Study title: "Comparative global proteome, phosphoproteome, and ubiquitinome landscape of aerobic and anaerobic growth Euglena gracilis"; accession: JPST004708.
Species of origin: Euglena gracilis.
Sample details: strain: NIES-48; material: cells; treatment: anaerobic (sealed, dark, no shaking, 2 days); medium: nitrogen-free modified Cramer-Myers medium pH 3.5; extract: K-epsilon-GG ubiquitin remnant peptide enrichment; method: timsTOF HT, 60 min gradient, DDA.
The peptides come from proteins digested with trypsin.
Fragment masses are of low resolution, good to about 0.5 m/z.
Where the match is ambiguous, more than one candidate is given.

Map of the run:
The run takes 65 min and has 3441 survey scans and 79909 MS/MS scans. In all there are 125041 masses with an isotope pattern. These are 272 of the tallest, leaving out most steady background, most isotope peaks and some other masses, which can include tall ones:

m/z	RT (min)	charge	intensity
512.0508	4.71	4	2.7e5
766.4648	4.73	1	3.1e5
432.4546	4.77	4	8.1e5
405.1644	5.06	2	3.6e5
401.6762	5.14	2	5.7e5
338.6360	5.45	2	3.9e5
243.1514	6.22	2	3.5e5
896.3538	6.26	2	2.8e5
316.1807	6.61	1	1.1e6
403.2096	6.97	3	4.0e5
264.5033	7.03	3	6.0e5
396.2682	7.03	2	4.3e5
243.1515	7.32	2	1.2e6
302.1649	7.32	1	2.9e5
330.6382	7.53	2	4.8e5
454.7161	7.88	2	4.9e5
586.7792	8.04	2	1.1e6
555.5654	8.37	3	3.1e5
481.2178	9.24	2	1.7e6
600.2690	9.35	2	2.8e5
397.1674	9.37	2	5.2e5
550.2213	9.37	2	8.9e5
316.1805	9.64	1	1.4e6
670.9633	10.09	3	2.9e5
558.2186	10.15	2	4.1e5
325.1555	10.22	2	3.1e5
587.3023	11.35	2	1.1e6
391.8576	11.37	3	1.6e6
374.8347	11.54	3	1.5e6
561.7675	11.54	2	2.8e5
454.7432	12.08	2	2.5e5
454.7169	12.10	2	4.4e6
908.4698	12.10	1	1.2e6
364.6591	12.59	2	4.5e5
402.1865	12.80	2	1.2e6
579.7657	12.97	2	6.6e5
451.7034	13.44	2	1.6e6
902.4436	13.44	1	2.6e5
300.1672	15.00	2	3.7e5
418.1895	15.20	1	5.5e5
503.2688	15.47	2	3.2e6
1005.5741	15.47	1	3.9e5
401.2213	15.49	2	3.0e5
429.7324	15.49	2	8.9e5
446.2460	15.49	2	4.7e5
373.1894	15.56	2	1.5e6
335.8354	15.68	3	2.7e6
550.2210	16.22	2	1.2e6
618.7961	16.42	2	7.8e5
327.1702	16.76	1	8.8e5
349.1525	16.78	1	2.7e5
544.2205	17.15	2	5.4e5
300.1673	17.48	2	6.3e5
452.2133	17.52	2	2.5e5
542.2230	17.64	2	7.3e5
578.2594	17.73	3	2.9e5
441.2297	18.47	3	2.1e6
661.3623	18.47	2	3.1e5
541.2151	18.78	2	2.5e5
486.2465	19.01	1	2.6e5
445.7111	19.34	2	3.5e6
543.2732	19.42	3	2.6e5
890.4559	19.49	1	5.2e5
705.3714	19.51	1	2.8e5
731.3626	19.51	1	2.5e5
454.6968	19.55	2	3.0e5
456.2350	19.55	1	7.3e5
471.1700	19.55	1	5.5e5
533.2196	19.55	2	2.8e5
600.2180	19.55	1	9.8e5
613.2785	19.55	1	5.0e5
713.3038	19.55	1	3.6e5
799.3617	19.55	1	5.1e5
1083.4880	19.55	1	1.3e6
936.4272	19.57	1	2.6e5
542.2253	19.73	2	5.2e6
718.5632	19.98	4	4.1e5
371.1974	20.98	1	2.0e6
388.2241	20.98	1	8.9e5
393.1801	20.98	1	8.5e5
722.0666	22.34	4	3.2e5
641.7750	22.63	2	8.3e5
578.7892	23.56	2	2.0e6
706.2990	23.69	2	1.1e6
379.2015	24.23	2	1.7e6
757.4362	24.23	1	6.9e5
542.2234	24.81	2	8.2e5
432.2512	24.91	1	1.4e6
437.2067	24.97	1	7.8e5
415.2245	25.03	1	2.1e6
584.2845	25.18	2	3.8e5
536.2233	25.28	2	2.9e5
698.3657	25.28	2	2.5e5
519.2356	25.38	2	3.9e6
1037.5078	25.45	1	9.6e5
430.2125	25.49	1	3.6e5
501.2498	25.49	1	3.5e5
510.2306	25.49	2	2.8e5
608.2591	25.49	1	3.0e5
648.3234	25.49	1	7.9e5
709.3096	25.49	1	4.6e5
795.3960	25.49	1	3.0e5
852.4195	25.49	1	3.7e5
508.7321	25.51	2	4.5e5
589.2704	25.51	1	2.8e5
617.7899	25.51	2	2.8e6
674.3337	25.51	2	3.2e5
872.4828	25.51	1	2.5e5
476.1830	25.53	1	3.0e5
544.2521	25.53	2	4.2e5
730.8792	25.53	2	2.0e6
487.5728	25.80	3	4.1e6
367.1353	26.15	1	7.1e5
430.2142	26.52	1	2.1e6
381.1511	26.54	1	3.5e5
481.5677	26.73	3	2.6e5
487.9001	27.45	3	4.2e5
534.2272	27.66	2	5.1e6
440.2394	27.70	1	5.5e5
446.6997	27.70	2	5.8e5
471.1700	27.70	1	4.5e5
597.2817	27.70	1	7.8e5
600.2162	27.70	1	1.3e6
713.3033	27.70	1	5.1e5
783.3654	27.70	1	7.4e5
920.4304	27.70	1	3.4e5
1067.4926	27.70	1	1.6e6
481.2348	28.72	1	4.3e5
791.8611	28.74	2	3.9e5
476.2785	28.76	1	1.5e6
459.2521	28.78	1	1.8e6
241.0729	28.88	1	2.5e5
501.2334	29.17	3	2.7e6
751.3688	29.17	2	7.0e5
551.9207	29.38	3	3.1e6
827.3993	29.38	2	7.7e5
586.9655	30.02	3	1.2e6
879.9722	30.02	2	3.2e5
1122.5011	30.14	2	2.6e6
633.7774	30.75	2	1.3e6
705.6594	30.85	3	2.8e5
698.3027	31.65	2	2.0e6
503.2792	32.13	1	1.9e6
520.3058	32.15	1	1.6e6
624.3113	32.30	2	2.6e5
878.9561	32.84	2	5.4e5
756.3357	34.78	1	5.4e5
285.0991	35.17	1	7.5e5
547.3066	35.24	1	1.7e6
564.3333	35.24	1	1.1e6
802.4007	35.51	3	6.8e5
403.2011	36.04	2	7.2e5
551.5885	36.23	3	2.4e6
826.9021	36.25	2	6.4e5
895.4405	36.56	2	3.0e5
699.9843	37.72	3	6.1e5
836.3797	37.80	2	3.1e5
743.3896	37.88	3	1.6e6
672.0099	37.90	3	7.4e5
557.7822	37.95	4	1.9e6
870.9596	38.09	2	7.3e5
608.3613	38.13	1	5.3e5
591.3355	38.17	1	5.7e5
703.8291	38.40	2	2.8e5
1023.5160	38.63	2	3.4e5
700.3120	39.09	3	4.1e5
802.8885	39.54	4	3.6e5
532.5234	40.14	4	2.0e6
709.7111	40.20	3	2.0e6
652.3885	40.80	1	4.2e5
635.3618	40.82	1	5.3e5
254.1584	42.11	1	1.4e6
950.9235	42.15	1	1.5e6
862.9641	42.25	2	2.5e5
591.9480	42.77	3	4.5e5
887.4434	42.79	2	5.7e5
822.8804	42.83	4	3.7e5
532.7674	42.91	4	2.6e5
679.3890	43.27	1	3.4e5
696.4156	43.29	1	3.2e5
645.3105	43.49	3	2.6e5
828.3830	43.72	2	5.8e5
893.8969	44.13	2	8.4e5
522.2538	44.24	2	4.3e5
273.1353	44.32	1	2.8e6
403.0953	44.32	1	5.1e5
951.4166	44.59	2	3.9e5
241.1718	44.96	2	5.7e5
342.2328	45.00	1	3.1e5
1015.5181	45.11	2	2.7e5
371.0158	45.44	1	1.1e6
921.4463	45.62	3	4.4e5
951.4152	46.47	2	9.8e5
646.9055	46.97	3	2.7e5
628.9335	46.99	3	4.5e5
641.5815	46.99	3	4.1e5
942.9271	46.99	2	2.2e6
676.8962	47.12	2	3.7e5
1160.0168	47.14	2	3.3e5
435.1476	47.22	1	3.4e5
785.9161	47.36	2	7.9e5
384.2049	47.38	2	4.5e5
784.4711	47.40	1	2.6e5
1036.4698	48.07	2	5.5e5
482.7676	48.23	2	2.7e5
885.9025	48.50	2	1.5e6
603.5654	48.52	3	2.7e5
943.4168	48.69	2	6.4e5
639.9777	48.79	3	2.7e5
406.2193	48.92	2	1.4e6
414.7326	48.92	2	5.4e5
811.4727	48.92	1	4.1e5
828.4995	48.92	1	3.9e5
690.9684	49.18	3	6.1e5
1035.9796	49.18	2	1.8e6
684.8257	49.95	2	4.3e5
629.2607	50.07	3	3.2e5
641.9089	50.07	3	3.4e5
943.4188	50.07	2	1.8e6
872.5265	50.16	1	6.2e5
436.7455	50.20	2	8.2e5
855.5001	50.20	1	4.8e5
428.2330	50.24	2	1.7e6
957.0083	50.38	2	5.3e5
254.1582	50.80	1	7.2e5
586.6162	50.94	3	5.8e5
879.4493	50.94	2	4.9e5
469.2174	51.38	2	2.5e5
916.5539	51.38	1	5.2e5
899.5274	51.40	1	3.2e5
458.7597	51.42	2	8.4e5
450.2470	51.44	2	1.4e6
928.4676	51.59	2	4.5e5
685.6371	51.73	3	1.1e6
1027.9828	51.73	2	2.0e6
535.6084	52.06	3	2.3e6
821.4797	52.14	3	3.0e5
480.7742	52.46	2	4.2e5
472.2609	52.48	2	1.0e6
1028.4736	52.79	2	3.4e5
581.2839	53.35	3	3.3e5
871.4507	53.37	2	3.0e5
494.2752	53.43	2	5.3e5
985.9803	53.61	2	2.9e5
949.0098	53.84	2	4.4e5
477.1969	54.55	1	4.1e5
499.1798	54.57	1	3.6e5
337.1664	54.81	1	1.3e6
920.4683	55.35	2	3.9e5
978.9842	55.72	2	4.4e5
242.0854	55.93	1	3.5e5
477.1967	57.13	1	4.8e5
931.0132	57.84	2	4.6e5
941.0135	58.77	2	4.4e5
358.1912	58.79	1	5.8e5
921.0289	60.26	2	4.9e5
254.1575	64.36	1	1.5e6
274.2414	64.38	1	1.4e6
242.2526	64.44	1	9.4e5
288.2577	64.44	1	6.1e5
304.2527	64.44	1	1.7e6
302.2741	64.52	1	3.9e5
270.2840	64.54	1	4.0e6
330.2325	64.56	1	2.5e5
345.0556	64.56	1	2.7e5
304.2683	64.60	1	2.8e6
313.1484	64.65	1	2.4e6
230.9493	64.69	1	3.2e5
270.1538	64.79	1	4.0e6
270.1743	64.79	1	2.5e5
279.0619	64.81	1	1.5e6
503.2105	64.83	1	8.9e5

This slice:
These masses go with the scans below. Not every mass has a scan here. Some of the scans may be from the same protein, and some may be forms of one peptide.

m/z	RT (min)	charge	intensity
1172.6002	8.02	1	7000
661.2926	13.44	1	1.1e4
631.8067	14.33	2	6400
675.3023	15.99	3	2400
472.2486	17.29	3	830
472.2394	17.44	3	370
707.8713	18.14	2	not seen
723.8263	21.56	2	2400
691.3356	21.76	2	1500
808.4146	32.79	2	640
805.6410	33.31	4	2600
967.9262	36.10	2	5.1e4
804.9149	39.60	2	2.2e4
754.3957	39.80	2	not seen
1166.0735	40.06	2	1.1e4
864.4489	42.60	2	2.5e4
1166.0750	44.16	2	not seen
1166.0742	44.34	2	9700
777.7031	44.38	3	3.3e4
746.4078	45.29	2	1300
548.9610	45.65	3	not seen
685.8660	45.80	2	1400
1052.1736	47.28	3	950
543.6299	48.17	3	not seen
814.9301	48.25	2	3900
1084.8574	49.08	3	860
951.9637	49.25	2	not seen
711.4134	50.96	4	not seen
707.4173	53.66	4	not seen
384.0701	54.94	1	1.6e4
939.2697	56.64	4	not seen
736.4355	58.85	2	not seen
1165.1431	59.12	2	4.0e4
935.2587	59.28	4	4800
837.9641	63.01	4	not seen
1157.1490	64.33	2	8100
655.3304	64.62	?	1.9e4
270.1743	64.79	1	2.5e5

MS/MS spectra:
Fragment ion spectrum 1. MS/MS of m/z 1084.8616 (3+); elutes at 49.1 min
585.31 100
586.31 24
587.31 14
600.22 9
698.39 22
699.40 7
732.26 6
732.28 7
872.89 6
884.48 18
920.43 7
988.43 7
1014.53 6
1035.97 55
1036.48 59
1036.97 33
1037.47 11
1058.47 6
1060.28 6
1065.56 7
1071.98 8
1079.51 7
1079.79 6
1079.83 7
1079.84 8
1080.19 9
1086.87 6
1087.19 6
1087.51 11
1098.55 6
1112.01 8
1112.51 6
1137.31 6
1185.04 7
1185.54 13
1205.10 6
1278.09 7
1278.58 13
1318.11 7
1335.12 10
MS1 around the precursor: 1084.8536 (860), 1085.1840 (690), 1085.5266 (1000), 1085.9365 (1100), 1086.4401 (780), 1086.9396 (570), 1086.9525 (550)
Identified fragments:
585.31: y5
698.39: y6 +I
884.48: y7 +W
1112.51: y9 +VE
732.28: b6
1058.47: b9 +LNV
1185.04: b19²⁺
1278.58: b20²⁺ +W
1035.97: y25-H2O³⁺
988.43: b16-H2O²⁺
586.31: y5 M+1
699.40: y6 M+1
Putative peptide: EVDEQMLNVQNK[GG]NSSYFVEWIPNNIK [very likely]
Protein: Tubulin beta chain (TUBB, P12457, Euglena gracilis)

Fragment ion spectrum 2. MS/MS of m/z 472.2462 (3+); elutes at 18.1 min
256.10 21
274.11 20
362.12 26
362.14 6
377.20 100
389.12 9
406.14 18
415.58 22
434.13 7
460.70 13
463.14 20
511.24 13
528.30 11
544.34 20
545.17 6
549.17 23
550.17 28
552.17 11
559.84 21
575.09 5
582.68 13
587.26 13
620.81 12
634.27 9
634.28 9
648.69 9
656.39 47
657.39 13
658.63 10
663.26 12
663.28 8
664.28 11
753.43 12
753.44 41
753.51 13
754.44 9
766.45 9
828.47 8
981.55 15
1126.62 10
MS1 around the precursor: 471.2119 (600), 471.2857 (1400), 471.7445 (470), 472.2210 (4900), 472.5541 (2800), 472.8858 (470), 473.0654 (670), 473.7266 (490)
Identified fragments:
656.39: y5
753.44: y6 +P
377.20: y6²⁺
981.55: y8 +DI
620.81: y10²⁺ +VC[Carbamidomethyl]
274.11: b3 +SSV
434.13: b4 +C[Carbamidomethyl]
549.17: b5 +D
550.17: b9²⁺
256.10: b3-H2O
406.14: a4
828.47: a8
657.39: y5 M+1
Putative peptide: SSVC[Carbamidomethyl]DIPPK[GG]GLK [near certain]
Protein: Tubulin beta chain (TUBB, P12457, Euglena gracilis)

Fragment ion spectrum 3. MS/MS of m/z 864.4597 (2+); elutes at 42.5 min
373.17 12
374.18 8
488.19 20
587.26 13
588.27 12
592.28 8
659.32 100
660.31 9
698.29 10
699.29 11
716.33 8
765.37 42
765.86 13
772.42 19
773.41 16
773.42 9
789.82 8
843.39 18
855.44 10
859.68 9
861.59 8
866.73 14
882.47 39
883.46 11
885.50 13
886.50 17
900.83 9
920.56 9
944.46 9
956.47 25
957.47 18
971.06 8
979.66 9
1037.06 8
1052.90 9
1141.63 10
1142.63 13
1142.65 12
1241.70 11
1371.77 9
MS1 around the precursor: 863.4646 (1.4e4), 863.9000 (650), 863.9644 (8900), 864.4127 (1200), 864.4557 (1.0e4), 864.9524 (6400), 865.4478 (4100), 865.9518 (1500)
Identified fragments:
373.17: y3 +VVR
659.32: y6 +GDN
772.42: y7 +L
885.50: y8 +L
1141.63: y10 +QQ
765.37: y13²⁺ +C[Carbamidomethyl]EV
488.19: b4
587.26: b5 +V
843.39: b7 +QQ
956.47: b8 +L
1241.70: b11 +LGD
698.29: b6-NH3
855.44: parent-H2O²⁺
660.31: y6 M+1
957.47: b8 M+1
Putative peptide: VVC[Carbamidomethyl]EVQQLLGDNVVR [near certain]
Protein: ATP synthase subunit beta, chloroplastic (atpB, P31476, Euglena gracilis)

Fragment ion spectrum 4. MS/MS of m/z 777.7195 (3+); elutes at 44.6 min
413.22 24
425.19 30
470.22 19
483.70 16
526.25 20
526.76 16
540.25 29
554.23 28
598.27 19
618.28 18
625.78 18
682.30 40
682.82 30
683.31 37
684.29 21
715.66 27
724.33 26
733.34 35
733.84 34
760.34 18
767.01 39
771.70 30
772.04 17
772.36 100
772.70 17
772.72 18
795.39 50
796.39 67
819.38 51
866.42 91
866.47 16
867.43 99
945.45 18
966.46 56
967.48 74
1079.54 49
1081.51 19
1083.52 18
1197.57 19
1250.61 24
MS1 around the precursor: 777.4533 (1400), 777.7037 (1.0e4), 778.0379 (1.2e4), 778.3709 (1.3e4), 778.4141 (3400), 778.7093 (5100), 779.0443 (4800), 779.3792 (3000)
Identified fragments:
425.19: y3 +MFK
554.23: y4 +E
682.30: y5 +Q
795.39: y6 +I
866.42: y7 +A
967.48: y8 +T
1081.51: y9 +N
598.27: y10²⁺ +N
413.22: b3 +GLK[GG]
819.38: b7
966.46: b8 +F
483.70: b8²⁺
1079.54: b9 +I
540.25: b9²⁺
1250.61: b11 +GN
625.78: b11²⁺
682.82: b12²⁺ +N
733.34: b13²⁺ +T
724.33: b13-H2O²⁺
618.28: y11-NH3²⁺ or y11-H2O²⁺
760.34: b14-NH3²⁺ or b14-H2O²⁺
945.45: b17-NH3²⁺ or b17-H2O²⁺
771.70: parent-H2O³⁺
Putative peptide: GLK[GG]M[Oxidation]SATFIGNNTAIQEMFK [near certain]
Protein: Tubulin beta chain (TUBB, P12457, Euglena gracilis)

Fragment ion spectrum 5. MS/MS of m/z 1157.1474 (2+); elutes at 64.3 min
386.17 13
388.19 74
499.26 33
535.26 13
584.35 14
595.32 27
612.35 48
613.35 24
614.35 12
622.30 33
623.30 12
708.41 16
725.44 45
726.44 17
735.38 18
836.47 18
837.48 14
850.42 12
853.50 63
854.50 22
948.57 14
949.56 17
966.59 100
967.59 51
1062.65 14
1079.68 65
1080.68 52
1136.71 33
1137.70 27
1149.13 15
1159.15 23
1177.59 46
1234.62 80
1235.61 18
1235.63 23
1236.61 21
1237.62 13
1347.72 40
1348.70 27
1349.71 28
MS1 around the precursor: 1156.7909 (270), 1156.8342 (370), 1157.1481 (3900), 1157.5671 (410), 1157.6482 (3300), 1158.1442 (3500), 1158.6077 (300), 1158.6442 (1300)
Identified fragments:
388.19: y4
535.26: y5 +F
622.30: y6 +S
735.38: y7 +I
850.42: y8 +D
1177.59: y11 +PVM
1234.62: y12 +G
1347.72: y13 +I
386.17: b4
499.26: b5 +I
612.35: b6 +I
725.44: b7 +L
853.50: b8 +Q
966.59: b9 +I
1079.68: b10 +I
1136.71: b11 +G
595.32: b6-NH3
708.41: b7-NH3
836.47: b8-NH3
948.57: b9-H2O
949.56: b9-NH3
1062.65: b10-NH3
584.35: a6
1149.13: parent-NH3²⁺
613.35: b6 M+1
623.30: y6 M+1
726.44: b7 M+1
854.50: b8 M+1
967.59: b9 M+1
1080.68: b10 M+1
1137.70: b11 M+1
1235.61: y12 M+1
1348.70: y13 M+1
Putative peptide: LNTGIILQIIGPVMDISFPSGK [near certain]
Protein: ATP synthase subunit beta, chloroplastic (atpB, P31476, Euglena gracilis)

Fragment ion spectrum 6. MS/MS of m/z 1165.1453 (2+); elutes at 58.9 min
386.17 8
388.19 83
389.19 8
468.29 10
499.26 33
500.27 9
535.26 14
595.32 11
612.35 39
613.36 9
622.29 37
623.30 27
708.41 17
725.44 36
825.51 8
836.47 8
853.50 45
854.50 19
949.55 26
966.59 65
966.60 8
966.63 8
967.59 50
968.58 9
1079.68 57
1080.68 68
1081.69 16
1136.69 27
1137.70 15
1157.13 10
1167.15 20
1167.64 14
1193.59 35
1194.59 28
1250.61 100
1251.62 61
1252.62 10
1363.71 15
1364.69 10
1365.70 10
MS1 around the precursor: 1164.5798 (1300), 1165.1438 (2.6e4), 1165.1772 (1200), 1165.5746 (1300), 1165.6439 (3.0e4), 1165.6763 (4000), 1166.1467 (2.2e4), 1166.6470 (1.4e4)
Compared with scan 5, this peptide measures about 16.00 Da heavier. The peaks in common include that scan's b7, b8, b9, b10, b11, y4, y5 and y6. Shifted by that mass: that scan's y11 to 1193.59, y12 to 1250.61, y13 to 1363.71.
Identified fragments:
388.19: y4
535.26: y5 +F
622.29: y6 +S
1193.59: y11
1250.61: y12 +G
1363.71: y13 +I
386.17: b4
499.26: b5 +I
612.35: b6 +I
725.44: b7 +L
853.50: b8 +Q
966.59: b9 +I
1079.68: b10 +I
1136.69: b11 +G
595.32: b6-NH3
708.41: b7-NH3
836.47: b8-NH3
949.55: b9-NH3
825.51: a8
1157.13: parent-NH3²⁺
389.19: y4 M+1
500.27: b5 M+1
613.36: b6 M+1
854.50: b8 M+1
1137.70: b11 M+1
1194.59: y11 M+1
1251.62: y12 M+1
1364.69: y13 M+1
Putative peptide: LNTGIILQIIGPVM[Oxidation]DISFPSGK [near certain]
Protein: ATP synthase subunit beta, chloroplastic (atpB, P31476, Euglena gracilis)

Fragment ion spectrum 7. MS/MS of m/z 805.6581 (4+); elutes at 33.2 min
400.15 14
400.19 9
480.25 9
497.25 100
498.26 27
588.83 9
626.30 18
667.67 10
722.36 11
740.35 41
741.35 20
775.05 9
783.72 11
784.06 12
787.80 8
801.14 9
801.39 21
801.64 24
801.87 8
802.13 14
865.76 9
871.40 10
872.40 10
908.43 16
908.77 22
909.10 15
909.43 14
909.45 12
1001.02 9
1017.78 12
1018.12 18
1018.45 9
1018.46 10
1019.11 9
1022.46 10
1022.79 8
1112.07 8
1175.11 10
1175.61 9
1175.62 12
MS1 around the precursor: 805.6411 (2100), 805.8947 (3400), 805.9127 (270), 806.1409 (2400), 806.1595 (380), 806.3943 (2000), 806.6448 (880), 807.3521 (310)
Identified fragments:
400.15: y4
497.25: y5 +P
626.30: y6 +E
740.35: y7 +N
1001.02: b18²⁺
865.76: b23³⁺
908.77: b24³⁺ +E
480.25: y5-NH3
722.36: y7-H2O or b19³⁺
783.72: y21³⁺ or b21³⁺
871.40: y8 or b8
1175.11: y21²⁺ or b21²⁺
801.39: parent-H2O⁴⁺
498.26: y5 M+1
741.35: y7 M+1
Putative peptide: ESGVINDRNFKESKVALIYGQMNEPPGAR [very likely]
Protein: ATP synthase subunit beta, chloroplastic (atpB, P31476, Euglena gracilis)

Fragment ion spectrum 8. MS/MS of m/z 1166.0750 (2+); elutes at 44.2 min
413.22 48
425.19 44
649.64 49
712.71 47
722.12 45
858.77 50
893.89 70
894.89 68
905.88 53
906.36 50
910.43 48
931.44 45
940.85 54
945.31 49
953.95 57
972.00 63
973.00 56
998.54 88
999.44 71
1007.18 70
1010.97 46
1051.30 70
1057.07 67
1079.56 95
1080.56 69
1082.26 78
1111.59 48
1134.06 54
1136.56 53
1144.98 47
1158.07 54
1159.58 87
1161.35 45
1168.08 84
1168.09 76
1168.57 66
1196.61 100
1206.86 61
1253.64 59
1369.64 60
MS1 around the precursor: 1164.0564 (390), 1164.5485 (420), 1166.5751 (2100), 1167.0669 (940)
Identified fragments:
1136.56: b11
Putative peptide: GLKM[Oxidation]SATFIGNNTAIQEMFK[GG] [toss-up]; alternatively GLK[GG]M[Oxidation]SATFIGNNTAIQEMFK [long shot]
Protein: Tubulin beta chain (TUBB, P12457, Euglena gracilis), if the peptide is right

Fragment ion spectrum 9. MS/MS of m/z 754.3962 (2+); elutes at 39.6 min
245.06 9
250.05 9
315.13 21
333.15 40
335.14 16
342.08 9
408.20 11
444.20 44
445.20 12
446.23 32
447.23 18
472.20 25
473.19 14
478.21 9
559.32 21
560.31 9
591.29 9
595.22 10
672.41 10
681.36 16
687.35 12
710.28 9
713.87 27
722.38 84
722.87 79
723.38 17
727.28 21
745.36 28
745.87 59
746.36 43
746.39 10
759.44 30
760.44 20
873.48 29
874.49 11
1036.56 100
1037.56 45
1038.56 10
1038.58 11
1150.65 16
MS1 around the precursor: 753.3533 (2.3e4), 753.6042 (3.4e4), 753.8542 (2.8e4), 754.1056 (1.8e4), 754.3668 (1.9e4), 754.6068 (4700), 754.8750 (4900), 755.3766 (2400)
Identified fragments:
333.15: y3 +EGK
446.23: y4 +I
559.32: y5 +L
672.41: y6 +L
759.44: y7 +S
873.48: y8 +N
1036.56: y9 +Y
245.06: b2 +M[Oxidation]P
472.20: b4 +NI
315.13: y3-H2O
342.08: b3-NH3
444.20: a4
745.36: parent-H2O²⁺
746.36: parent-NH3²⁺
560.31: y5 M+1
874.49: y8 M+1
1037.56: y9 M+1
Putative peptide: M[Oxidation]PNIYNSLLIEGK [near certain]
Protein: ATP synthase subunit beta, chloroplastic (atpB, P31476, Euglena gracilis)

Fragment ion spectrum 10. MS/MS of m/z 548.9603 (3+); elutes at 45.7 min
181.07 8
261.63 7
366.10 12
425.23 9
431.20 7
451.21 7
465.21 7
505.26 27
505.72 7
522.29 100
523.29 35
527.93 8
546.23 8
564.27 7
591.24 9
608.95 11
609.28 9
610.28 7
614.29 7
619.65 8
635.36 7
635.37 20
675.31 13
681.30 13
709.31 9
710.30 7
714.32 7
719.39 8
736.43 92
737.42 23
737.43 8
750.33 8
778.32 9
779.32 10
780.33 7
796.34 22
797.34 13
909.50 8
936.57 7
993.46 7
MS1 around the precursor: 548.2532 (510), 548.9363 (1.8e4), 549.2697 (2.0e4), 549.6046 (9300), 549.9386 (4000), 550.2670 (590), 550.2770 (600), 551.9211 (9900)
Identified fragments:
425.23: y3 +IHR
522.29: y4 +P
261.63: y4²⁺
635.37: y5 +L
736.43: y6 +T
936.57: y8 +SI
431.20: b4
546.23: b5 +D
709.31: b6 +Y
796.34: b7 +S
909.50: b8 +I
505.72: b9²⁺ +T
505.26: y4-NH3
719.39: y6-NH3
778.32: b7-H2O
681.30: a6
523.29: y4 M+1
737.42: y6 M+1
797.34: b7 M+1
Putative peptide: M[Oxidation]GLIDYSITLPIHR [near certain]
Protein: ATP synthase subunit beta, chloroplastic (atpB, P31476, Euglena gracilis)

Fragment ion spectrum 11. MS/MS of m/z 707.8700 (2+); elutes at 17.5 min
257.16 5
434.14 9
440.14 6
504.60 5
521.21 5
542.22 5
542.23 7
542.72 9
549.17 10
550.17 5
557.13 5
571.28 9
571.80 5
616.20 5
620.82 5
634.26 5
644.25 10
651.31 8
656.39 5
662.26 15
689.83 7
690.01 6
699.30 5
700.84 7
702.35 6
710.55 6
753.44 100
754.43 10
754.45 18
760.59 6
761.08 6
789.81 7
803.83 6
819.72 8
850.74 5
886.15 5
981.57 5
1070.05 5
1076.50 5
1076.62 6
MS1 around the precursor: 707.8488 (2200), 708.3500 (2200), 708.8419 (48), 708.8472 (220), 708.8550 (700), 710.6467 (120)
Same neutral mass as scan 2, at another charge. Recurring here: that scan's b4, b5, y5, y6, y8 and y10²⁺.
Identified fragments:
656.39: y5
753.44: y6 +P
981.57: y8 +DI
571.28: y9²⁺ +C[Carbamidomethyl]
620.82: y10²⁺ +V
434.14: b4
549.17: b5 +D
662.26: b6 +I
542.23: y4-NH3
644.25: b6-H2O
521.21: a5
634.26: a6
754.43: y6 M+1
Putative peptide: SSVC[Carbamidomethyl]DIPPK[GG]GLK [very likely]; alternatively SSVC[Carbamidomethyl]DIPPKGLK[GG] [long shot]
Protein: Tubulin beta chain (TUBB, P12457, Euglena gracilis)

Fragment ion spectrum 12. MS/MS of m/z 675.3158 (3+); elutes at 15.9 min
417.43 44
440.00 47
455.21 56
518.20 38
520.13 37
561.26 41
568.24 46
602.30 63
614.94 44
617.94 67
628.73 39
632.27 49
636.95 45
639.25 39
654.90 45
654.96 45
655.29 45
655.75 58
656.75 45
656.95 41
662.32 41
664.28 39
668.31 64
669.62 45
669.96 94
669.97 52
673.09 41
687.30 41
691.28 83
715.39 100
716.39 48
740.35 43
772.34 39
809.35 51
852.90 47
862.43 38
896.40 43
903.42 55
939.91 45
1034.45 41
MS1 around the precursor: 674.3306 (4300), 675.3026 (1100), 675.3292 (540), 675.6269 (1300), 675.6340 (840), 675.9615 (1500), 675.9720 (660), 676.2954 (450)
Identified fragments:
602.30: y5
715.39: y6 +L
862.43: y7 +M[Oxidation]
617.94: y10²⁺ +DEQ
852.90: y13²⁺ +K[GG]EV
903.42: y14²⁺ +T
691.28: b5
1034.45: b8 +VDE
518.20: b8²⁺
655.75: b10²⁺ +QM[Oxidation]
669.62: parent-H2O³⁺
716.39: y6 M+1
Putative peptide: MSTK[GG]EVDEQM[Oxidation]LNVQNK [near certain]
Protein: Tubulin beta chain (TUBB, P12457, Euglena gracilis)

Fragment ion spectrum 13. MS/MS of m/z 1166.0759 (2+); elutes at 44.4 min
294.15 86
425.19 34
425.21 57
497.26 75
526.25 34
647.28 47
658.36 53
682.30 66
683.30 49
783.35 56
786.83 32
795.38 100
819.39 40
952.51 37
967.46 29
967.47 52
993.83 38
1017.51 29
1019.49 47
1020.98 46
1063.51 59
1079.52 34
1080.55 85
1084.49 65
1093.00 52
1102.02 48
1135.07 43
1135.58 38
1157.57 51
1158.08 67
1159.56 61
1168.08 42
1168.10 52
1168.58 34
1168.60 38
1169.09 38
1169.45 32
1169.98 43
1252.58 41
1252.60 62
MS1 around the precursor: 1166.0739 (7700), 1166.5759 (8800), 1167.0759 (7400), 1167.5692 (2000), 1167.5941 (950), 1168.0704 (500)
Same neutral mass as scan 4, in a different charge state and at about the same time. Recurring here: scan 4's b7, b9, y3, y5, y6 and y8.
Identified fragments:
294.15: y2 +FK
425.21: y3 +M
682.30: y5 +QE
795.38: y6 +I
967.47: y8 +TA
1252.60: y11 +GNN
647.28: b5
819.39: b7 +AT
1079.52: b9 +FI
Putative peptide: GLK[GG]M[Oxidation]SATFIGNNTAIQEMFK [near certain]
Protein: Tubulin beta chain (TUBB, P12457, Euglena gracilis)

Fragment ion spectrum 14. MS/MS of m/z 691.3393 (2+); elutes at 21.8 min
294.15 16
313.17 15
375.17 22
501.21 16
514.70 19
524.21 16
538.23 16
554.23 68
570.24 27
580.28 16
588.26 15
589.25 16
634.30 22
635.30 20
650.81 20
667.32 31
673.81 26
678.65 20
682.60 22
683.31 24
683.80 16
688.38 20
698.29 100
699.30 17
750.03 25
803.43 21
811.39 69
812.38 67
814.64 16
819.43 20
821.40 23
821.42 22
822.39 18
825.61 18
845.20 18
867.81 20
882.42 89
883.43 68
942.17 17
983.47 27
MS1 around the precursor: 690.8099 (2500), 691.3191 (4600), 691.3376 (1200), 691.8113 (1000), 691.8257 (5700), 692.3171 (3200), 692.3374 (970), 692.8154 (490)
Identified fragments:
294.15: y2 +FK
570.24: y4 +EM[Oxidation]
698.29: y5 +Q
811.39: y6 +I
882.42: y7 +A
983.47: y8 +T
554.23: b6-NH3
667.32: b7-NH3
682.60: parent-H2O²⁺
699.30: y5 M+1
Putative peptide: IGNNTAIQEM[Oxidation]FK [near certain]
Protein: Tubulin beta chain (TUBB, P12457, Euglena gracilis)

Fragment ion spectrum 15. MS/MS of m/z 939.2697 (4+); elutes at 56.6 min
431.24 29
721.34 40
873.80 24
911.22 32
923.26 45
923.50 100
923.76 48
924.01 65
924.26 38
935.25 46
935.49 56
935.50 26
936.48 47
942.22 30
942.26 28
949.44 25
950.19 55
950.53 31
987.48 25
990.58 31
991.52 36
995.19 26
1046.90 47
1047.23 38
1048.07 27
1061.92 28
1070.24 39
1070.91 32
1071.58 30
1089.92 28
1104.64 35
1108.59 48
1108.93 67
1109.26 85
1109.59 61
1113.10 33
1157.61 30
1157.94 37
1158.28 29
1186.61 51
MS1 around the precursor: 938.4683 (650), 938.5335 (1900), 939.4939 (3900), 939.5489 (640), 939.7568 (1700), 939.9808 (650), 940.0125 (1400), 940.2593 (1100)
Identified fragments:
721.34: y7
991.52: y20²⁺
1186.61: y23²⁺ +M[Oxidation]EL
995.19: y29³⁺
1047.23: y31³⁺ +GV
1070.91: y32³⁺ +A
1089.92: y33³⁺ +G
1108.93: y34³⁺ +G
431.24: b4
1157.61: b13
950.19: b29³⁺
Putative peptide: IGLFGGAGVGKTVLIM[Oxidation]ELINNIAKAHGGVSVFGGVGER [very likely]
Protein: ATP synthase subunit beta, chloroplastic (atpB, P31476, Euglena gracilis)

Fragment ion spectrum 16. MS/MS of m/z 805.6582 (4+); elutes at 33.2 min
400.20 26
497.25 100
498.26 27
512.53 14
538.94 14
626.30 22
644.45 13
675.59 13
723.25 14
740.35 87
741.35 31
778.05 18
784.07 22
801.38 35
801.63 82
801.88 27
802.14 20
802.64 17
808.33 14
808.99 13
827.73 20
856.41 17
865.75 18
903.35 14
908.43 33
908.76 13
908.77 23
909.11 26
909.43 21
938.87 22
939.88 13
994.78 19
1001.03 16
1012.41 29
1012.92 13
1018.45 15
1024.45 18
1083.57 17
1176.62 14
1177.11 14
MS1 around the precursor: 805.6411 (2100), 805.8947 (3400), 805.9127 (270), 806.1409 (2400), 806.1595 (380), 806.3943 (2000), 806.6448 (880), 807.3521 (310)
Same precursor as scan 7 and at about the same time. The peaks in common include that scan's b18²⁺, b23³⁺, b24³⁺, y4, y5, y6 and y7.
Identified fragments:
400.20: y4
497.25: y5 +P
626.30: y6 +E
740.35: y7 +N
808.33: y15²⁺
1001.03: b18²⁺
827.73: b22³⁺
865.75: b23³⁺ +N
908.43: b24³⁺ +E
723.25: y7-NH3 or y13²⁺
784.07: b21³⁺ or y21³⁺
801.38: parent-H2O⁴⁺
498.26: y5 M+1
741.35: y7 M+1
Putative peptide: ESGVINDRNFKESKVALIYGQMNEPPGAR [very likely]
Protein: ATP synthase subunit beta, chloroplastic (atpB, P31476, Euglena gracilis)

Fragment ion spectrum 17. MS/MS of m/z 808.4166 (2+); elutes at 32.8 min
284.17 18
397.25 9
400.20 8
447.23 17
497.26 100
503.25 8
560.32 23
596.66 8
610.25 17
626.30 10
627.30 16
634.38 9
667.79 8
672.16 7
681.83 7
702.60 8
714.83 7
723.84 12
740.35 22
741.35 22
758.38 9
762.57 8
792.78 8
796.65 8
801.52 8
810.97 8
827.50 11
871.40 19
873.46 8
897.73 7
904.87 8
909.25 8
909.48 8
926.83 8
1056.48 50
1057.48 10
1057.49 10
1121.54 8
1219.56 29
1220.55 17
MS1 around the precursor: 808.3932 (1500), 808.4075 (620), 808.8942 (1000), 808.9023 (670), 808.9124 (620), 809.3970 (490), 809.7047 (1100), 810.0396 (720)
Against scan 7, this peptide measures about 1603.78 Da lighter. Recurring here: that scan's y4, y5, y6 and y7.
Identified fragments:
400.20: y4
497.26: y5 +P
626.30: y6 +E
740.35: y7 +N
871.40: y8 +M
1056.48: y10 +GQ
1219.56: y11 +Y
610.25: y11²⁺
723.84: y13²⁺ +LI
284.17: b3 +VAL
397.25: b4 +I
560.32: b5 +Y
1057.48: y10 M+1
1220.55: y11 M+1
Putative peptide: VALIYGQMNEPPGAR [near certain]
Protein: ATP synthase subunit beta, chloroplastic (atpB, P31476, Euglena gracilis)

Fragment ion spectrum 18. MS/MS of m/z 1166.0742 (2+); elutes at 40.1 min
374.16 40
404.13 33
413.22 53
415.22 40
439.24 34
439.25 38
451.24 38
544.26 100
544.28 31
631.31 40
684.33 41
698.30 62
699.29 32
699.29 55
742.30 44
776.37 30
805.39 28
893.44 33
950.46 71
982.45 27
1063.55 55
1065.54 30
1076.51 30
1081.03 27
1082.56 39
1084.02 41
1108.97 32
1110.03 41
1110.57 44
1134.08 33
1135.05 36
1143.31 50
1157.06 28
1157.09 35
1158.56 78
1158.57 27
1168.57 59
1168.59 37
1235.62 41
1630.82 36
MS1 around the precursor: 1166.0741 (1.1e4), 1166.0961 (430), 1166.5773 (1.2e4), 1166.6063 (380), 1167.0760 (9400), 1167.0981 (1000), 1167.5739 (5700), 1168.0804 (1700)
Identified fragments:
698.30: y5
1081.03: y18²⁺
413.22: b3 +GLK[GG]
544.26: b4 +M
631.31: b5 +S
950.46: b8 +ATF
1063.55: b9 +I
684.33: b6-H2O
1157.09: parent-H2O²⁺
699.29: y5 M+1
Putative peptide: GLK[GG]MSATFIGNNTAIQEM[Oxidation]FK [likely]; alternatively GLKMSATFIGNNTAIQEM[Oxidation]FK[GG] [long shot]
Protein: Tubulin beta chain (TUBB, P12457, Euglena gracilis)

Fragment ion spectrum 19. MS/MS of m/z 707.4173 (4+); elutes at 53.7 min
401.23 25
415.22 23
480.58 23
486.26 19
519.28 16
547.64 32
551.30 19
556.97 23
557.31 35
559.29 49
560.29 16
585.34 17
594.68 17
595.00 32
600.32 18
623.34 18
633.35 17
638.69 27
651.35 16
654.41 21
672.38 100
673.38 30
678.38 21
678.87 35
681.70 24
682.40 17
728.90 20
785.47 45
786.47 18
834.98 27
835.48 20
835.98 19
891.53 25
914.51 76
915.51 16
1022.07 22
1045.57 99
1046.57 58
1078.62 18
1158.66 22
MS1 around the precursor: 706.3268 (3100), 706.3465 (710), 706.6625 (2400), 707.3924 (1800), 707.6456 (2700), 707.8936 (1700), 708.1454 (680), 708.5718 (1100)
Identified fragments:
559.29: y5
672.38: y6 +I
785.47: y7 +L
914.51: y8 +E
1045.57: y9 +M
1158.66: y10 +I
682.40: b7
415.22: b8²⁺ +F
678.87: b15²⁺
728.90: b16²⁺ +T
834.98: b18²⁺ +VL
557.31: b18³⁺
891.53: b19²⁺ +I
595.00: b19³⁺
638.69: b20³⁺ +M
1022.07: b21²⁺ +E
681.70: b21³⁺
1078.62: b22²⁺ +L
551.30: b6-H2O
654.41: y6-H2O or a7
560.29: y5 M+1
673.38: y6 M+1
786.47: y7 M+1
915.51: y8 M+1
1046.57: y9 M+1
Putative peptide: RGGKIGLFGGAGVGKTVLIMELINNIAK [very likely]
Protein: ATP synthase subunit beta, chloroplastic (atpB, P31476, Euglena gracilis)

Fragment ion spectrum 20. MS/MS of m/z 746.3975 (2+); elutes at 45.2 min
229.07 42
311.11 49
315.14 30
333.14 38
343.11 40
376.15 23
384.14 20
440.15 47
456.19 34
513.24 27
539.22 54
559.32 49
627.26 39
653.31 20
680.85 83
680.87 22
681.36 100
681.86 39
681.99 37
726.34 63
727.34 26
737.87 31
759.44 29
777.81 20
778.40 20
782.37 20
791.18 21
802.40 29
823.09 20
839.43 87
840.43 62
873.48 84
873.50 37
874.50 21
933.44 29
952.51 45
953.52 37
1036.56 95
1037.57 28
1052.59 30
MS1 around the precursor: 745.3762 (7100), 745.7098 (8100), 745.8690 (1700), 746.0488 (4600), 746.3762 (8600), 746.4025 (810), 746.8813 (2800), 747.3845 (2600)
Compared with scan 9, the neutral mass is about 16.00 Da lighter. Recurring here: that scan's y3, y5, y7, y8 and y9. Shifted by that mass: that scan's b2 to 229.07, b4 to 456.19.
Identified fragments:
333.14: y3 +EGK
559.32: y5 +LI
759.44: y7 +SL
873.48: y8 +N
1036.56: y9 +Y
681.36: y12²⁺ +PNI
229.07: b2 +MP
343.11: b3 +N
456.19: b4 +I
933.44: b8
802.40: b7-H2O
315.14: a3
1037.57: y9 M+1
Putative peptide: MPNIYNSLLIEGK [near certain]
Protein: ATP synthase subunit beta, chloroplastic (atpB, P31476, Euglena gracilis)

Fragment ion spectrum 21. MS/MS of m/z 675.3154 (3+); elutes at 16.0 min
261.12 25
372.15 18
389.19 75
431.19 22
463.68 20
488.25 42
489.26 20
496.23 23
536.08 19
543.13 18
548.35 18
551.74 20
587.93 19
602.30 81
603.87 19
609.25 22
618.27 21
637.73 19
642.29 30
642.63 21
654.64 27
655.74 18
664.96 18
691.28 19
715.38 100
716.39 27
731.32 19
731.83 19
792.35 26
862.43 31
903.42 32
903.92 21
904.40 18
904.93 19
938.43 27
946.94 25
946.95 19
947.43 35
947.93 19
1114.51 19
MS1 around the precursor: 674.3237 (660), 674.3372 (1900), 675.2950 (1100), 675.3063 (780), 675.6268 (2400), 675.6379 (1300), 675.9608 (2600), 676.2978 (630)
Same precursor as scan 12 and at about the same time. Shared peaks include that scan's b5, y5, y6, y7, y10²⁺ and y14²⁺.
Identified fragments:
261.12: y2 +NK
389.19: y3 +Q
488.25: y4 +V
602.30: y5 +N
715.38: y6 +L
862.43: y7 +M[Oxidation]
496.23: y8²⁺ +Q
618.27: y10²⁺ +DE
731.83: y12²⁺ +EV
903.42: y14²⁺ +TK[GG]
947.43: y15²⁺ +S
691.28: b5
372.15: y3-NH3
716.39: y6 M+1
Putative peptide: MSTK[GG]EVDEQM[Oxidation]LNVQNK [near certain]
Protein: Tubulin beta chain (TUBB, P12457, Euglena gracilis)

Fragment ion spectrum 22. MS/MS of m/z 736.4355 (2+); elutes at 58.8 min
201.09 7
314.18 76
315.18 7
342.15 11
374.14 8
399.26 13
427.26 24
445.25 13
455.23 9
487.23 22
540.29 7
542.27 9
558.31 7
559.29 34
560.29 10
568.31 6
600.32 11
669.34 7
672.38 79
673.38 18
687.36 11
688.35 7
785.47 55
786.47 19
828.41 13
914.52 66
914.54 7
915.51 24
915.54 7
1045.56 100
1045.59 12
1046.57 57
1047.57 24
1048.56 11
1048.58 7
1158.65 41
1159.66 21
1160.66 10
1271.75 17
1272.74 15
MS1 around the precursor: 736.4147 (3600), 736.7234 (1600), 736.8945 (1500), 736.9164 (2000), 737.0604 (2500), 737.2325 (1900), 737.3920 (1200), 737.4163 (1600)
Compared with scan 19, this peptide measures about 1354.78 Da lighter. Recurring here: that scan's y5, y6, y7, y8, y9 and y10.
Identified fragments:
445.25: y4
559.29: y5 +N
672.38: y6 +I
785.47: y7 +L
914.52: y8 +E
1045.56: y9 +M
1158.65: y10 +I
1271.75: y11 +L
314.18: b3 +TVL
427.26: b4 +I
558.31: b5 +M
687.36: b6 +E
542.27: y5-NH3
540.29: b5-H2O
669.34: b6-H2O
399.26: a4
560.29: y5 M+1
673.38: y6 M+1
786.47: y7 M+1
1159.66: y10 M+1
1272.74: y11 M+1
Putative peptide: TVLIMELINNIAK [near certain]
Protein: ATP synthase subunit beta, chloroplastic (atpB, P31476, Euglena gracilis)

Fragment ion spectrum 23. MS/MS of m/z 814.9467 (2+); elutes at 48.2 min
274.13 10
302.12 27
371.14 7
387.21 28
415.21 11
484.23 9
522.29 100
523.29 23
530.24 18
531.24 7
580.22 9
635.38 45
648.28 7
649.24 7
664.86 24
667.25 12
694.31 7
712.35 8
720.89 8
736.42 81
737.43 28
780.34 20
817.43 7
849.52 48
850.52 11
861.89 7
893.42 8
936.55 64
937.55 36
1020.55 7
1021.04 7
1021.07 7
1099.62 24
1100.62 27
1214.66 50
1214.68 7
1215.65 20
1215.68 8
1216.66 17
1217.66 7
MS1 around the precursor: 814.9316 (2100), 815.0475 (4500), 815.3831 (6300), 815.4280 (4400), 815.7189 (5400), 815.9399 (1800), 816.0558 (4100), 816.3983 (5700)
Compared with scan 10, the neutral mass is about 15.98 Da lighter. Shared peaks include scan 10's y4, y5, y6 and y8. Shifted by that mass: that scan's b4 to 415.21, b5 to 530.24, b7 to 780.34, b8 to 893.42.
Identified fragments:
522.29: y4
635.38: y5 +L
736.42: y6 +T
849.52: y7 +I
936.55: y8 +S
1099.62: y9 +Y
1214.66: y10 +D
664.86: y11²⁺ +I
720.89: y12²⁺ +L
302.12: b3 +MGL
415.21: b4 +I
530.24: b5 +D
780.34: b7 +YS
893.42: b8 +I
274.13: a3
387.21: a4
523.29: y4 M+1
531.24: b5 M+1
737.43: y6 M+1
850.52: y7 M+1
937.55: y8 M+1
Putative peptide: MGLIDYSITLPIHR [near certain]
Protein: ATP synthase subunit beta, chloroplastic (atpB, P31476, Euglena gracilis)

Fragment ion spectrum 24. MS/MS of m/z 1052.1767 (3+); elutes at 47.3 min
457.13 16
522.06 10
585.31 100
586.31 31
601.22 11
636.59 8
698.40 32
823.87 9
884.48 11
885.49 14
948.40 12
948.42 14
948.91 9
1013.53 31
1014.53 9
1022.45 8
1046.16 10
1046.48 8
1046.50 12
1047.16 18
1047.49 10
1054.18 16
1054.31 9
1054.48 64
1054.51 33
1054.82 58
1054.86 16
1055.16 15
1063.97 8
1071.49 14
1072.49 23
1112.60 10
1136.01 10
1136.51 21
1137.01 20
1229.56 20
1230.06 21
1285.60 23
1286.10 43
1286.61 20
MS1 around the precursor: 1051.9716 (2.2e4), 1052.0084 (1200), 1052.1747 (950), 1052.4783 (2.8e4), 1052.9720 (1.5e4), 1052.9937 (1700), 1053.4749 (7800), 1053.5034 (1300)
Relative to scan 1, the neutral mass is about 98.05 Da lighter. The peaks in common include scan 1's y5, y6, y7 and y9.
Identified fragments:
585.31: y5
698.40: y6 +I
884.48: y7 +W
1013.53: y8 +E
1112.60: y9 +V
601.22: b5
823.87: b14²⁺
948.42: b16²⁺ +SY
1022.45: b17²⁺ +F
1071.49: b18²⁺ +V
1136.51: b19²⁺ +E
1285.60: b21²⁺ +WI
1046.16: parent-H2O³⁺
586.31: y5 M+1
1014.53: y8 M+1
Putative peptide: EVDEQM[Oxidation]LNVQNKNSSYFVEWIPNNIK [very likely]
Protein: Tubulin beta chain (TUBB, P12457, Euglena gracilis)

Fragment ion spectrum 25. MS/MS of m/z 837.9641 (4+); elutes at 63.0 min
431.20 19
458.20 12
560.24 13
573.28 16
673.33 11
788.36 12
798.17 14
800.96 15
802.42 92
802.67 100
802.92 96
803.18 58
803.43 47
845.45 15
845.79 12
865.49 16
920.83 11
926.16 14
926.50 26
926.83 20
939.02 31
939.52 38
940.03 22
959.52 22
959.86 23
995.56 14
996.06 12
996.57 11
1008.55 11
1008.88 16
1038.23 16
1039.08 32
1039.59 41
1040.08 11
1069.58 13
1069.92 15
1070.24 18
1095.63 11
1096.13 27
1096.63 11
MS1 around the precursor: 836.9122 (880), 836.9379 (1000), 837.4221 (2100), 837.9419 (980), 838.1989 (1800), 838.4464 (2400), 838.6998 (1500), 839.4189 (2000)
Identified fragments:
865.49: y15²⁺
939.52: y16²⁺ +F
995.56: y17²⁺ +I
1039.59: y18²⁺ +S
1096.13: y19²⁺ +L
845.79: y22³⁺ +DTQ
926.50: y24³⁺ +EL
959.52: y25³⁺ +V
1008.55: y26³⁺ +F
1069.92: y28³⁺ +PS
573.28: b6
Putative peptide: AAPSFVELDTQLSIFETGIKVVDLLAPYRR [very likely]
Protein: ATP synthase subunit beta, chloroplastic (atpB, P31476, Euglena gracilis)

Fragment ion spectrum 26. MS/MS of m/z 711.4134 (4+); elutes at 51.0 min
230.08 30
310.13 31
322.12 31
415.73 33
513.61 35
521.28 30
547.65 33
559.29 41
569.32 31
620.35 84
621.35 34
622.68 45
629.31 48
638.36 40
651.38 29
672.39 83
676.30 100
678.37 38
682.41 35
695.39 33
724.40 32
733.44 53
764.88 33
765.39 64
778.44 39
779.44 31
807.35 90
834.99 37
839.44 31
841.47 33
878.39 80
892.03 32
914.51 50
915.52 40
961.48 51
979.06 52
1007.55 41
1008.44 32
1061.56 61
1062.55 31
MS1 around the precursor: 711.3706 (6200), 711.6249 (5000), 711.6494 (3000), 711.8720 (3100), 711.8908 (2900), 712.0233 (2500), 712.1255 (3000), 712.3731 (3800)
Against scan 19, the neutral mass is about 15.98 Da heavier. Shared peaks include that scan's b7, b18²⁺, y5, y6 and y8. Shifted by that mass: scan 19's y9 to 1061.56.
Identified fragments:
559.29: y5
672.39: y6 +I
914.51: y8 +EL
1061.56: y9 +M[Oxidation]
979.06: y19²⁺
1007.55: y20²⁺ +G
569.32: b6
682.41: b7 +L
678.37: b15²⁺
778.44: b17²⁺ +TV
834.99: b18²⁺ +L
892.03: b19²⁺ +I
1062.55: y9 M+1
Putative peptide: RGGKIGLFGGAGVGKTVLIM[Oxidation]ELINNIAK [very likely]
Protein: ATP synthase subunit beta, chloroplastic (atpB, P31476, Euglena gracilis)

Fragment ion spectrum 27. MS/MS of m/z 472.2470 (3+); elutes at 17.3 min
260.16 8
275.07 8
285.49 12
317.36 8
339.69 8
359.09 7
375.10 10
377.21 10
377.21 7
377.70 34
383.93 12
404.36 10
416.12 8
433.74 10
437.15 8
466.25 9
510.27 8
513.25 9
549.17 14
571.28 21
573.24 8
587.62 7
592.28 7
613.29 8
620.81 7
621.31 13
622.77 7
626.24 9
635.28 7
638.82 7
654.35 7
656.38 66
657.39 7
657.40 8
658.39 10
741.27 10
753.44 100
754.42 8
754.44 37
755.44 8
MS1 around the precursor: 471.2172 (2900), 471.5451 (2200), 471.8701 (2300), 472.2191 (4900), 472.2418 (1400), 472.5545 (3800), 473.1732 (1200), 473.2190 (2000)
Same precursor as scan 2. Recurring here: that scan's b5, y5, y6 and y10²⁺.
Identified fragments:
260.16: y2 +LK
656.38: y5 +PK[GG]G
753.44: y6 +P
377.70: y6²⁺
433.74: y7²⁺ +I
571.28: y9²⁺ +C[Carbamidomethyl]D
621.31: y10²⁺ +V
549.17: b5
416.12: b4-H2O
741.27: b7-H2O
466.25: parent-H2O³⁺
657.39: y5 M+1
754.42: y6 M+1
Putative peptide: SSVC[Carbamidomethyl]DIPPK[GG]GLK [near certain]
Protein: Tubulin beta chain (TUBB, P12457, Euglena gracilis)

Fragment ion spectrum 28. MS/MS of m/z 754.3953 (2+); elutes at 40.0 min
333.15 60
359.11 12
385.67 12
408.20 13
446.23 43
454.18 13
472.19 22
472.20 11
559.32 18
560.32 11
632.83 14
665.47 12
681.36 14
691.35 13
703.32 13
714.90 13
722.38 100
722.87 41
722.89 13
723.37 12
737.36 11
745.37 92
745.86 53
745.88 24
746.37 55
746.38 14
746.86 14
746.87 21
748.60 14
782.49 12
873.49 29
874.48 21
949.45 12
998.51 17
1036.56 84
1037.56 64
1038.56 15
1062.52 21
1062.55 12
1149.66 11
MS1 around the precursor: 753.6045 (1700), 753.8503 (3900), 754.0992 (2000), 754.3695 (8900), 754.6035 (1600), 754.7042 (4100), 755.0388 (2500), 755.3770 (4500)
The same precursor as scan 9 and at about the same time. The peaks in common include that scan's b4, y3, y4, y5, y8 and y9.
Identified fragments:
333.15: y3 +EGK
446.23: y4 +I
559.32: y5 +L
873.49: y8 +NSL
1036.56: y9 +Y
1149.66: y10 +I
359.11: b3 +M[Oxidation]PN
472.19: b4 +I
949.45: b8
1062.52: b9 +L
454.18: b4-H2O
745.37: parent-H2O²⁺
1037.56: y9 M+1
Putative peptide: M[Oxidation]PNIYNSLLIEGK [near certain]
Protein: ATP synthase subunit beta, chloroplastic (atpB, P31476, Euglena gracilis)

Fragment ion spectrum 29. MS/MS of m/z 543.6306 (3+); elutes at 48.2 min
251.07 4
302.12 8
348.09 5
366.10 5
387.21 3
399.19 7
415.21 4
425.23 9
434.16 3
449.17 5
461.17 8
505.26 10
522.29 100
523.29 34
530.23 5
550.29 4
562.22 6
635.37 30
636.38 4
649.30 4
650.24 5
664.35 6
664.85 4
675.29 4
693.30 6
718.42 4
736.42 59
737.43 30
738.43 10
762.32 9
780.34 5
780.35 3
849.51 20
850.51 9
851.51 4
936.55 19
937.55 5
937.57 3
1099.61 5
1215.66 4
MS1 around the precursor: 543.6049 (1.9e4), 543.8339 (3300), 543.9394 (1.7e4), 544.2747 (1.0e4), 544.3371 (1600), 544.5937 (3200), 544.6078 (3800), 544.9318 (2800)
Same neutral mass as scan 23, at another charge and at about the same time. Recurring here: that scan's b5, b7, y4, y5, y6, y7, y8 and y9.
Identified fragments:
425.23: y3 +IHR
522.29: y4 +P
635.37: y5 +L
736.42: y6 +T
849.51: y7 +I
936.55: y8 +S
1099.61: y9 +Y
550.29: y9²⁺
664.35: y11²⁺ +ID
302.12: b3 +MGL
415.21: b4 +I
530.23: b5 +D
693.30: b6 +Y
780.34: b7 +S
505.26: y4-NH3
718.42: y6-H2O
675.29: b6-H2O
762.32: b7-H2O
387.21: a4
523.29: y4 M+1
636.38: y5 M+1
737.43: y6 M+1
850.51: y7 M+1
937.55: y8 M+1
Putative peptide: MGLIDYSITLPIHR [near certain]
Protein: ATP synthase subunit beta, chloroplastic (atpB, P31476, Euglena gracilis)

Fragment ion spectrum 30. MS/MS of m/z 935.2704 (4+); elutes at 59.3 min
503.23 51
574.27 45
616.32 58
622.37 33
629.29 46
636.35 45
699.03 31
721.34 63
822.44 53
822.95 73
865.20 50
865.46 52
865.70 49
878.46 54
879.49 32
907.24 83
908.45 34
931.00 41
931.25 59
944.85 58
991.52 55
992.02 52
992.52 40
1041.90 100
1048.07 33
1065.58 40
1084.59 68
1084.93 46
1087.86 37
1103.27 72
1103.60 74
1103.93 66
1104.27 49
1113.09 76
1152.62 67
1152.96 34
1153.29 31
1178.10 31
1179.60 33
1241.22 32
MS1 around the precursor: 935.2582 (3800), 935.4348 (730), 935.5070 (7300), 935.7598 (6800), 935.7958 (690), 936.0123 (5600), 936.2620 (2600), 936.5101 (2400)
Against scan 15, this peptide measures about 16.00 Da lighter. The peaks in common include scan 15's y7 and y20²⁺. Moved by the same mass, divided by the ion's charge: scan 15's y31³⁺ to 1041.90, y32³⁺ to 1065.58, y33³⁺ to 1084.59.
Identified fragments:
574.27: y6
721.34: y7 +F
907.24: y9 +SV
991.52: y20²⁺
1048.07: y21²⁺ +L
1113.09: y22²⁺ +E
1178.10: y23²⁺ +M
1041.90: y31³⁺
1065.58: y32³⁺ +A
1084.59: y33³⁺ +G
1152.62: y35³⁺ +FG
616.32: b7
1241.22: b25²⁺
931.00: parent-H2O⁴⁺
Putative peptide: IGLFGGAGVGKTVLIMELINNIAKAHGGVSVFGGVGER [very likely]
Protein: ATP synthase subunit beta, chloroplastic (atpB, P31476, Euglena gracilis)

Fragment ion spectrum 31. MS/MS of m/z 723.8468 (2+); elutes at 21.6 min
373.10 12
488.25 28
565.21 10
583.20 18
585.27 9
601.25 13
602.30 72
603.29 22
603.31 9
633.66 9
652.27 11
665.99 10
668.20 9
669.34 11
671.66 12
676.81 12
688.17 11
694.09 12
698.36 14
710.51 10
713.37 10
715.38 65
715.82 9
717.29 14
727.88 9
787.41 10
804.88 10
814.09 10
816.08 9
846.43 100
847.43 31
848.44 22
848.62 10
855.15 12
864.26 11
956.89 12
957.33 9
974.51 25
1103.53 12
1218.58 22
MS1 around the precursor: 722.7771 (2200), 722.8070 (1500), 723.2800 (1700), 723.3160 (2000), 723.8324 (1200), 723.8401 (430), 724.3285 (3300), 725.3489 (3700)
Compared with scan 21, this peptide measures about 577.25 Da lighter. Recurring here: that scan's y4, y5 and y6.
Identified fragments:
488.25: y4
602.30: y5 +N
715.38: y6 +L
846.43: y7 +M
974.51: y8 +Q
1103.53: y9 +E
1218.58: y10 +D
601.25: b5
585.27: y5-NH3
698.36: y6-NH3
583.20: b5-H2O
603.29: y5 M+1
847.43: y7 M+1
Putative peptide: EVDEQMLNVQNK [near certain]
Protein: Tubulin beta chain (TUBB, P12457, Euglena gracilis)

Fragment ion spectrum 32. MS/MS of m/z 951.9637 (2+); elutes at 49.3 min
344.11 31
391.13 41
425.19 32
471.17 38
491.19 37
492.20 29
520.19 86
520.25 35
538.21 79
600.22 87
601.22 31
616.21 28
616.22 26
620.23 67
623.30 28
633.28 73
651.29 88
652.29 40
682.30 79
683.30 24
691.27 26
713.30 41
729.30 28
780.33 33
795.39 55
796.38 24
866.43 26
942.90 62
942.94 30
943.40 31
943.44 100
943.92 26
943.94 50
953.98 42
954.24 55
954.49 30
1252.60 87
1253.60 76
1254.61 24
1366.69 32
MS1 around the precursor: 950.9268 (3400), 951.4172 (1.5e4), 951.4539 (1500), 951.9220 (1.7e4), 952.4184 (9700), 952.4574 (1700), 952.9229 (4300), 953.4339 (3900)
Compared with scan 4, this peptide measures about 428.22 Da lighter. Shared peaks include that scan's y3, y5, y6 and y7. Moved by the same mass: that scan's b7 to 391.13 (b4 here), b8 to 538.21 (b5 here), b9 to 651.29 (b6 here).
Identified fragments:
425.19: y3 +MFK
682.30: y5 +QE
795.39: y6 +I
866.43: y7 +A
1252.60: y11
391.13: b4
538.21: b5 +F
651.29: b6 +I
520.19: b5-H2O
633.28: b6-H2O
691.27: b7-NH3
623.30: a6
942.90: parent-H2O²⁺
652.29: b6 M+1
683.30: y5 M+1
796.38: y6 M+1
1253.60: y11 M+1
Putative peptide: MSATFIGNNTAIQEMFK [very likely]
Protein: Tubulin beta chain (TUBB, P12457, Euglena gracilis)

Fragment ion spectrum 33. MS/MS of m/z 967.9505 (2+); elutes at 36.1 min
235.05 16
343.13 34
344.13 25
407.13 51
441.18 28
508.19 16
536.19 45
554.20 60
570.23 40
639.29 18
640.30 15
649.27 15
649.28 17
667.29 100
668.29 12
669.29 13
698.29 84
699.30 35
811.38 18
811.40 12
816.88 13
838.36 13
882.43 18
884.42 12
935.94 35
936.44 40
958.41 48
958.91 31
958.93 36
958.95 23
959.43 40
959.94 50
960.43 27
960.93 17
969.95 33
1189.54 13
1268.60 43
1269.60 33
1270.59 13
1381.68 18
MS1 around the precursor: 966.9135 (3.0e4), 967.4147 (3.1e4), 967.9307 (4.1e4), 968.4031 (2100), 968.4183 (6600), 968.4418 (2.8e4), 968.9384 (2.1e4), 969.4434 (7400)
Relative to scan 14, this peptide measures about 553.22 Da heavier. Shared peaks include scan 14's y4, y5, y6 and y7.
Identified fragments:
441.18: y3 +M[Oxidation]FK
570.23: y4 +E
698.29: y5 +Q
811.38: y6 +I
882.43: y7 +A
1268.60: y11
1381.68: y12 +I
235.05: b2 +M[Oxidation]S
407.13: b4 +AT
554.20: b5 +F
667.29: b6 +I
838.36: b8 +GN
536.19: b5-H2O
649.28: b6-H2O
639.29: a6
958.93: parent-H2O²⁺
959.94: parent-NH3²⁺
668.29: b6 M+1
699.30: y5 M+1
1269.60: y11 M+1
Putative peptide: M[Oxidation]SATFIGNNTAIQEM[Oxidation]FK [near certain]
Protein: Tubulin beta chain (TUBB, P12457, Euglena gracilis)

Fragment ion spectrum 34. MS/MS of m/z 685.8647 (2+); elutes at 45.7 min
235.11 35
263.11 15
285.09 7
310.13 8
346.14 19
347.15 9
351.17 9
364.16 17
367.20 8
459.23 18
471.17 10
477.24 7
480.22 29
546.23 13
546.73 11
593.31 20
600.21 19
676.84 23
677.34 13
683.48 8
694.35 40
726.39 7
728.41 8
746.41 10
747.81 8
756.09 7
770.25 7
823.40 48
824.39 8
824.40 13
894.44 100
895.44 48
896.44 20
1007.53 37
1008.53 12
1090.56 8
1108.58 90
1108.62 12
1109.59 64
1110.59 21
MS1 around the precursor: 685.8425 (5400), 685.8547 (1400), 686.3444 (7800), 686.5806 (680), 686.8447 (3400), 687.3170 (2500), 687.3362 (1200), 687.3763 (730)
Identified fragments:
351.17: y3 +GFK
480.22: y4 +E
593.31: y5 +I
694.35: y6 +T
823.40: y7 +E
894.44: y8 +A
1007.53: y9 +L
1108.58: y10 +T
263.11: b2 +YV
364.16: b3 +T
477.24: b4 +L
1090.56: y10-H2O
346.14: b3-H2O
459.23: b4-H2O
235.11: a2
676.84: parent-H2O²⁺
824.39: y7 M+1
895.44: y8 M+1
1008.53: y9 M+1
Putative peptide: YVTLAETIEGFK [near certain]
Protein: ATP synthase subunit beta, chloroplastic (atpB, P31476, Euglena gracilis)

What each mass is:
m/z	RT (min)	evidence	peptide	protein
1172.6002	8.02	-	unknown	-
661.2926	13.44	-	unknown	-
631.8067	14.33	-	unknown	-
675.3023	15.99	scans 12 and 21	MSTK[GG]EVDEQM[Oxidation]LNVQNK	TUBB
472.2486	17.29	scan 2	SSVC[Carbamidomethyl]DIPPK[GG]GLK	TUBB
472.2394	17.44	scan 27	SSVC[Carbamidomethyl]DIPPK[GG]GLK	TUBB
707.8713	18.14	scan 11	SSVC[Carbamidomethyl]DIPPK[GG]GLK (site uncertain)	TUBB
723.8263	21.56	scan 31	EVDEQMLNVQNK	TUBB
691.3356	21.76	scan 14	IGNNTAIQEM[Oxidation]FK	TUBB
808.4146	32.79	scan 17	VALIYGQMNEPPGAR	atpB
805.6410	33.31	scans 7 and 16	ESGVINDRNFKESKVALIYGQMNEPPGAR	atpB
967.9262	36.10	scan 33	M[Oxidation]SATFIGNNTAIQEM[Oxidation]FK	TUBB
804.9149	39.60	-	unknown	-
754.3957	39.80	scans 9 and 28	M[Oxidation]PNIYNSLLIEGK	atpB
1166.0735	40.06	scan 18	GLK[GG]MSATFIGNNTAIQEM[Oxidation]FK (site uncertain)	TUBB
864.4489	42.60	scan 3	VVC[Carbamidomethyl]EVQQLLGDNVVR	atpB
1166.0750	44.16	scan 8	GLKM[Oxidation]SATFIGNNTAIQEMFK[GG] (uncertain)	TUBB, if the peptide is right
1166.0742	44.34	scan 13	GLK[GG]M[Oxidation]SATFIGNNTAIQEMFK	TUBB
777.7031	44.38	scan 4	GLK[GG]M[Oxidation]SATFIGNNTAIQEMFK	TUBB
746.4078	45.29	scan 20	MPNIYNSLLIEGK	atpB
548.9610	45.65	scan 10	M[Oxidation]GLIDYSITLPIHR	atpB
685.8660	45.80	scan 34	YVTLAETIEGFK	atpB
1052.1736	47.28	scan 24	EVDEQM[Oxidation]LNVQNKNSSYFVEWIPNNIK	TUBB
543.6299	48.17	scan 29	MGLIDYSITLPIHR	atpB
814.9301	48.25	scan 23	MGLIDYSITLPIHR	atpB
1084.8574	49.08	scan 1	EVDEQMLNVQNK[GG]NSSYFVEWIPNNIK	TUBB
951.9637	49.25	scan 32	MSATFIGNNTAIQEMFK	TUBB
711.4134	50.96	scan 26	RGGKIGLFGGAGVGKTVLIM[Oxidation]ELINNIAK	atpB
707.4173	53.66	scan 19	RGGKIGLFGGAGVGKTVLIMELINNIAK	atpB
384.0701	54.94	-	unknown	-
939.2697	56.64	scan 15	IGLFGGAGVGKTVLIM[Oxidation]ELINNIAKAHGGVSVFGGVGER	atpB
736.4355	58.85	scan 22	TVLIMELINNIAK	atpB
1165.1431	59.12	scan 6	LNTGIILQIIGPVM[Oxidation]DISFPSGK	atpB
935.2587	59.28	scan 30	IGLFGGAGVGKTVLIMELINNIAKAHGGVSVFGGVGER	atpB
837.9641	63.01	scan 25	AAPSFVELDTQLSIFETGIKVVDLLAPYRR	atpB
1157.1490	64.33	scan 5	LNTGIILQIIGPVMDISFPSGK	atpB
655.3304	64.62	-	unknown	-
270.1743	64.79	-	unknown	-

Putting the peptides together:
- Scans 1, 2, 4, 11, 12, 13, 14, 18, 21, 24, 27, 31, 32 and 33: 7 peptides of Tubulin beta chain (TUBB, P12457, Euglena gracilis). These scans cover residues 318-376 of its 442 residues. Scan 8 may belong here too.
- Scans 3, 5, 6, 7, 9, 10, 15, 16, 17, 19, 20, 22, 23, 25, 26, 28, 29, 30 and 34: 11 peptides of ATP synthase subunit beta, chloroplastic (atpB, P31476, Euglena gracilis). These scans cover residues 7-41, 50-64, 110-194, 207-235 and 437-448 of its 480 residues.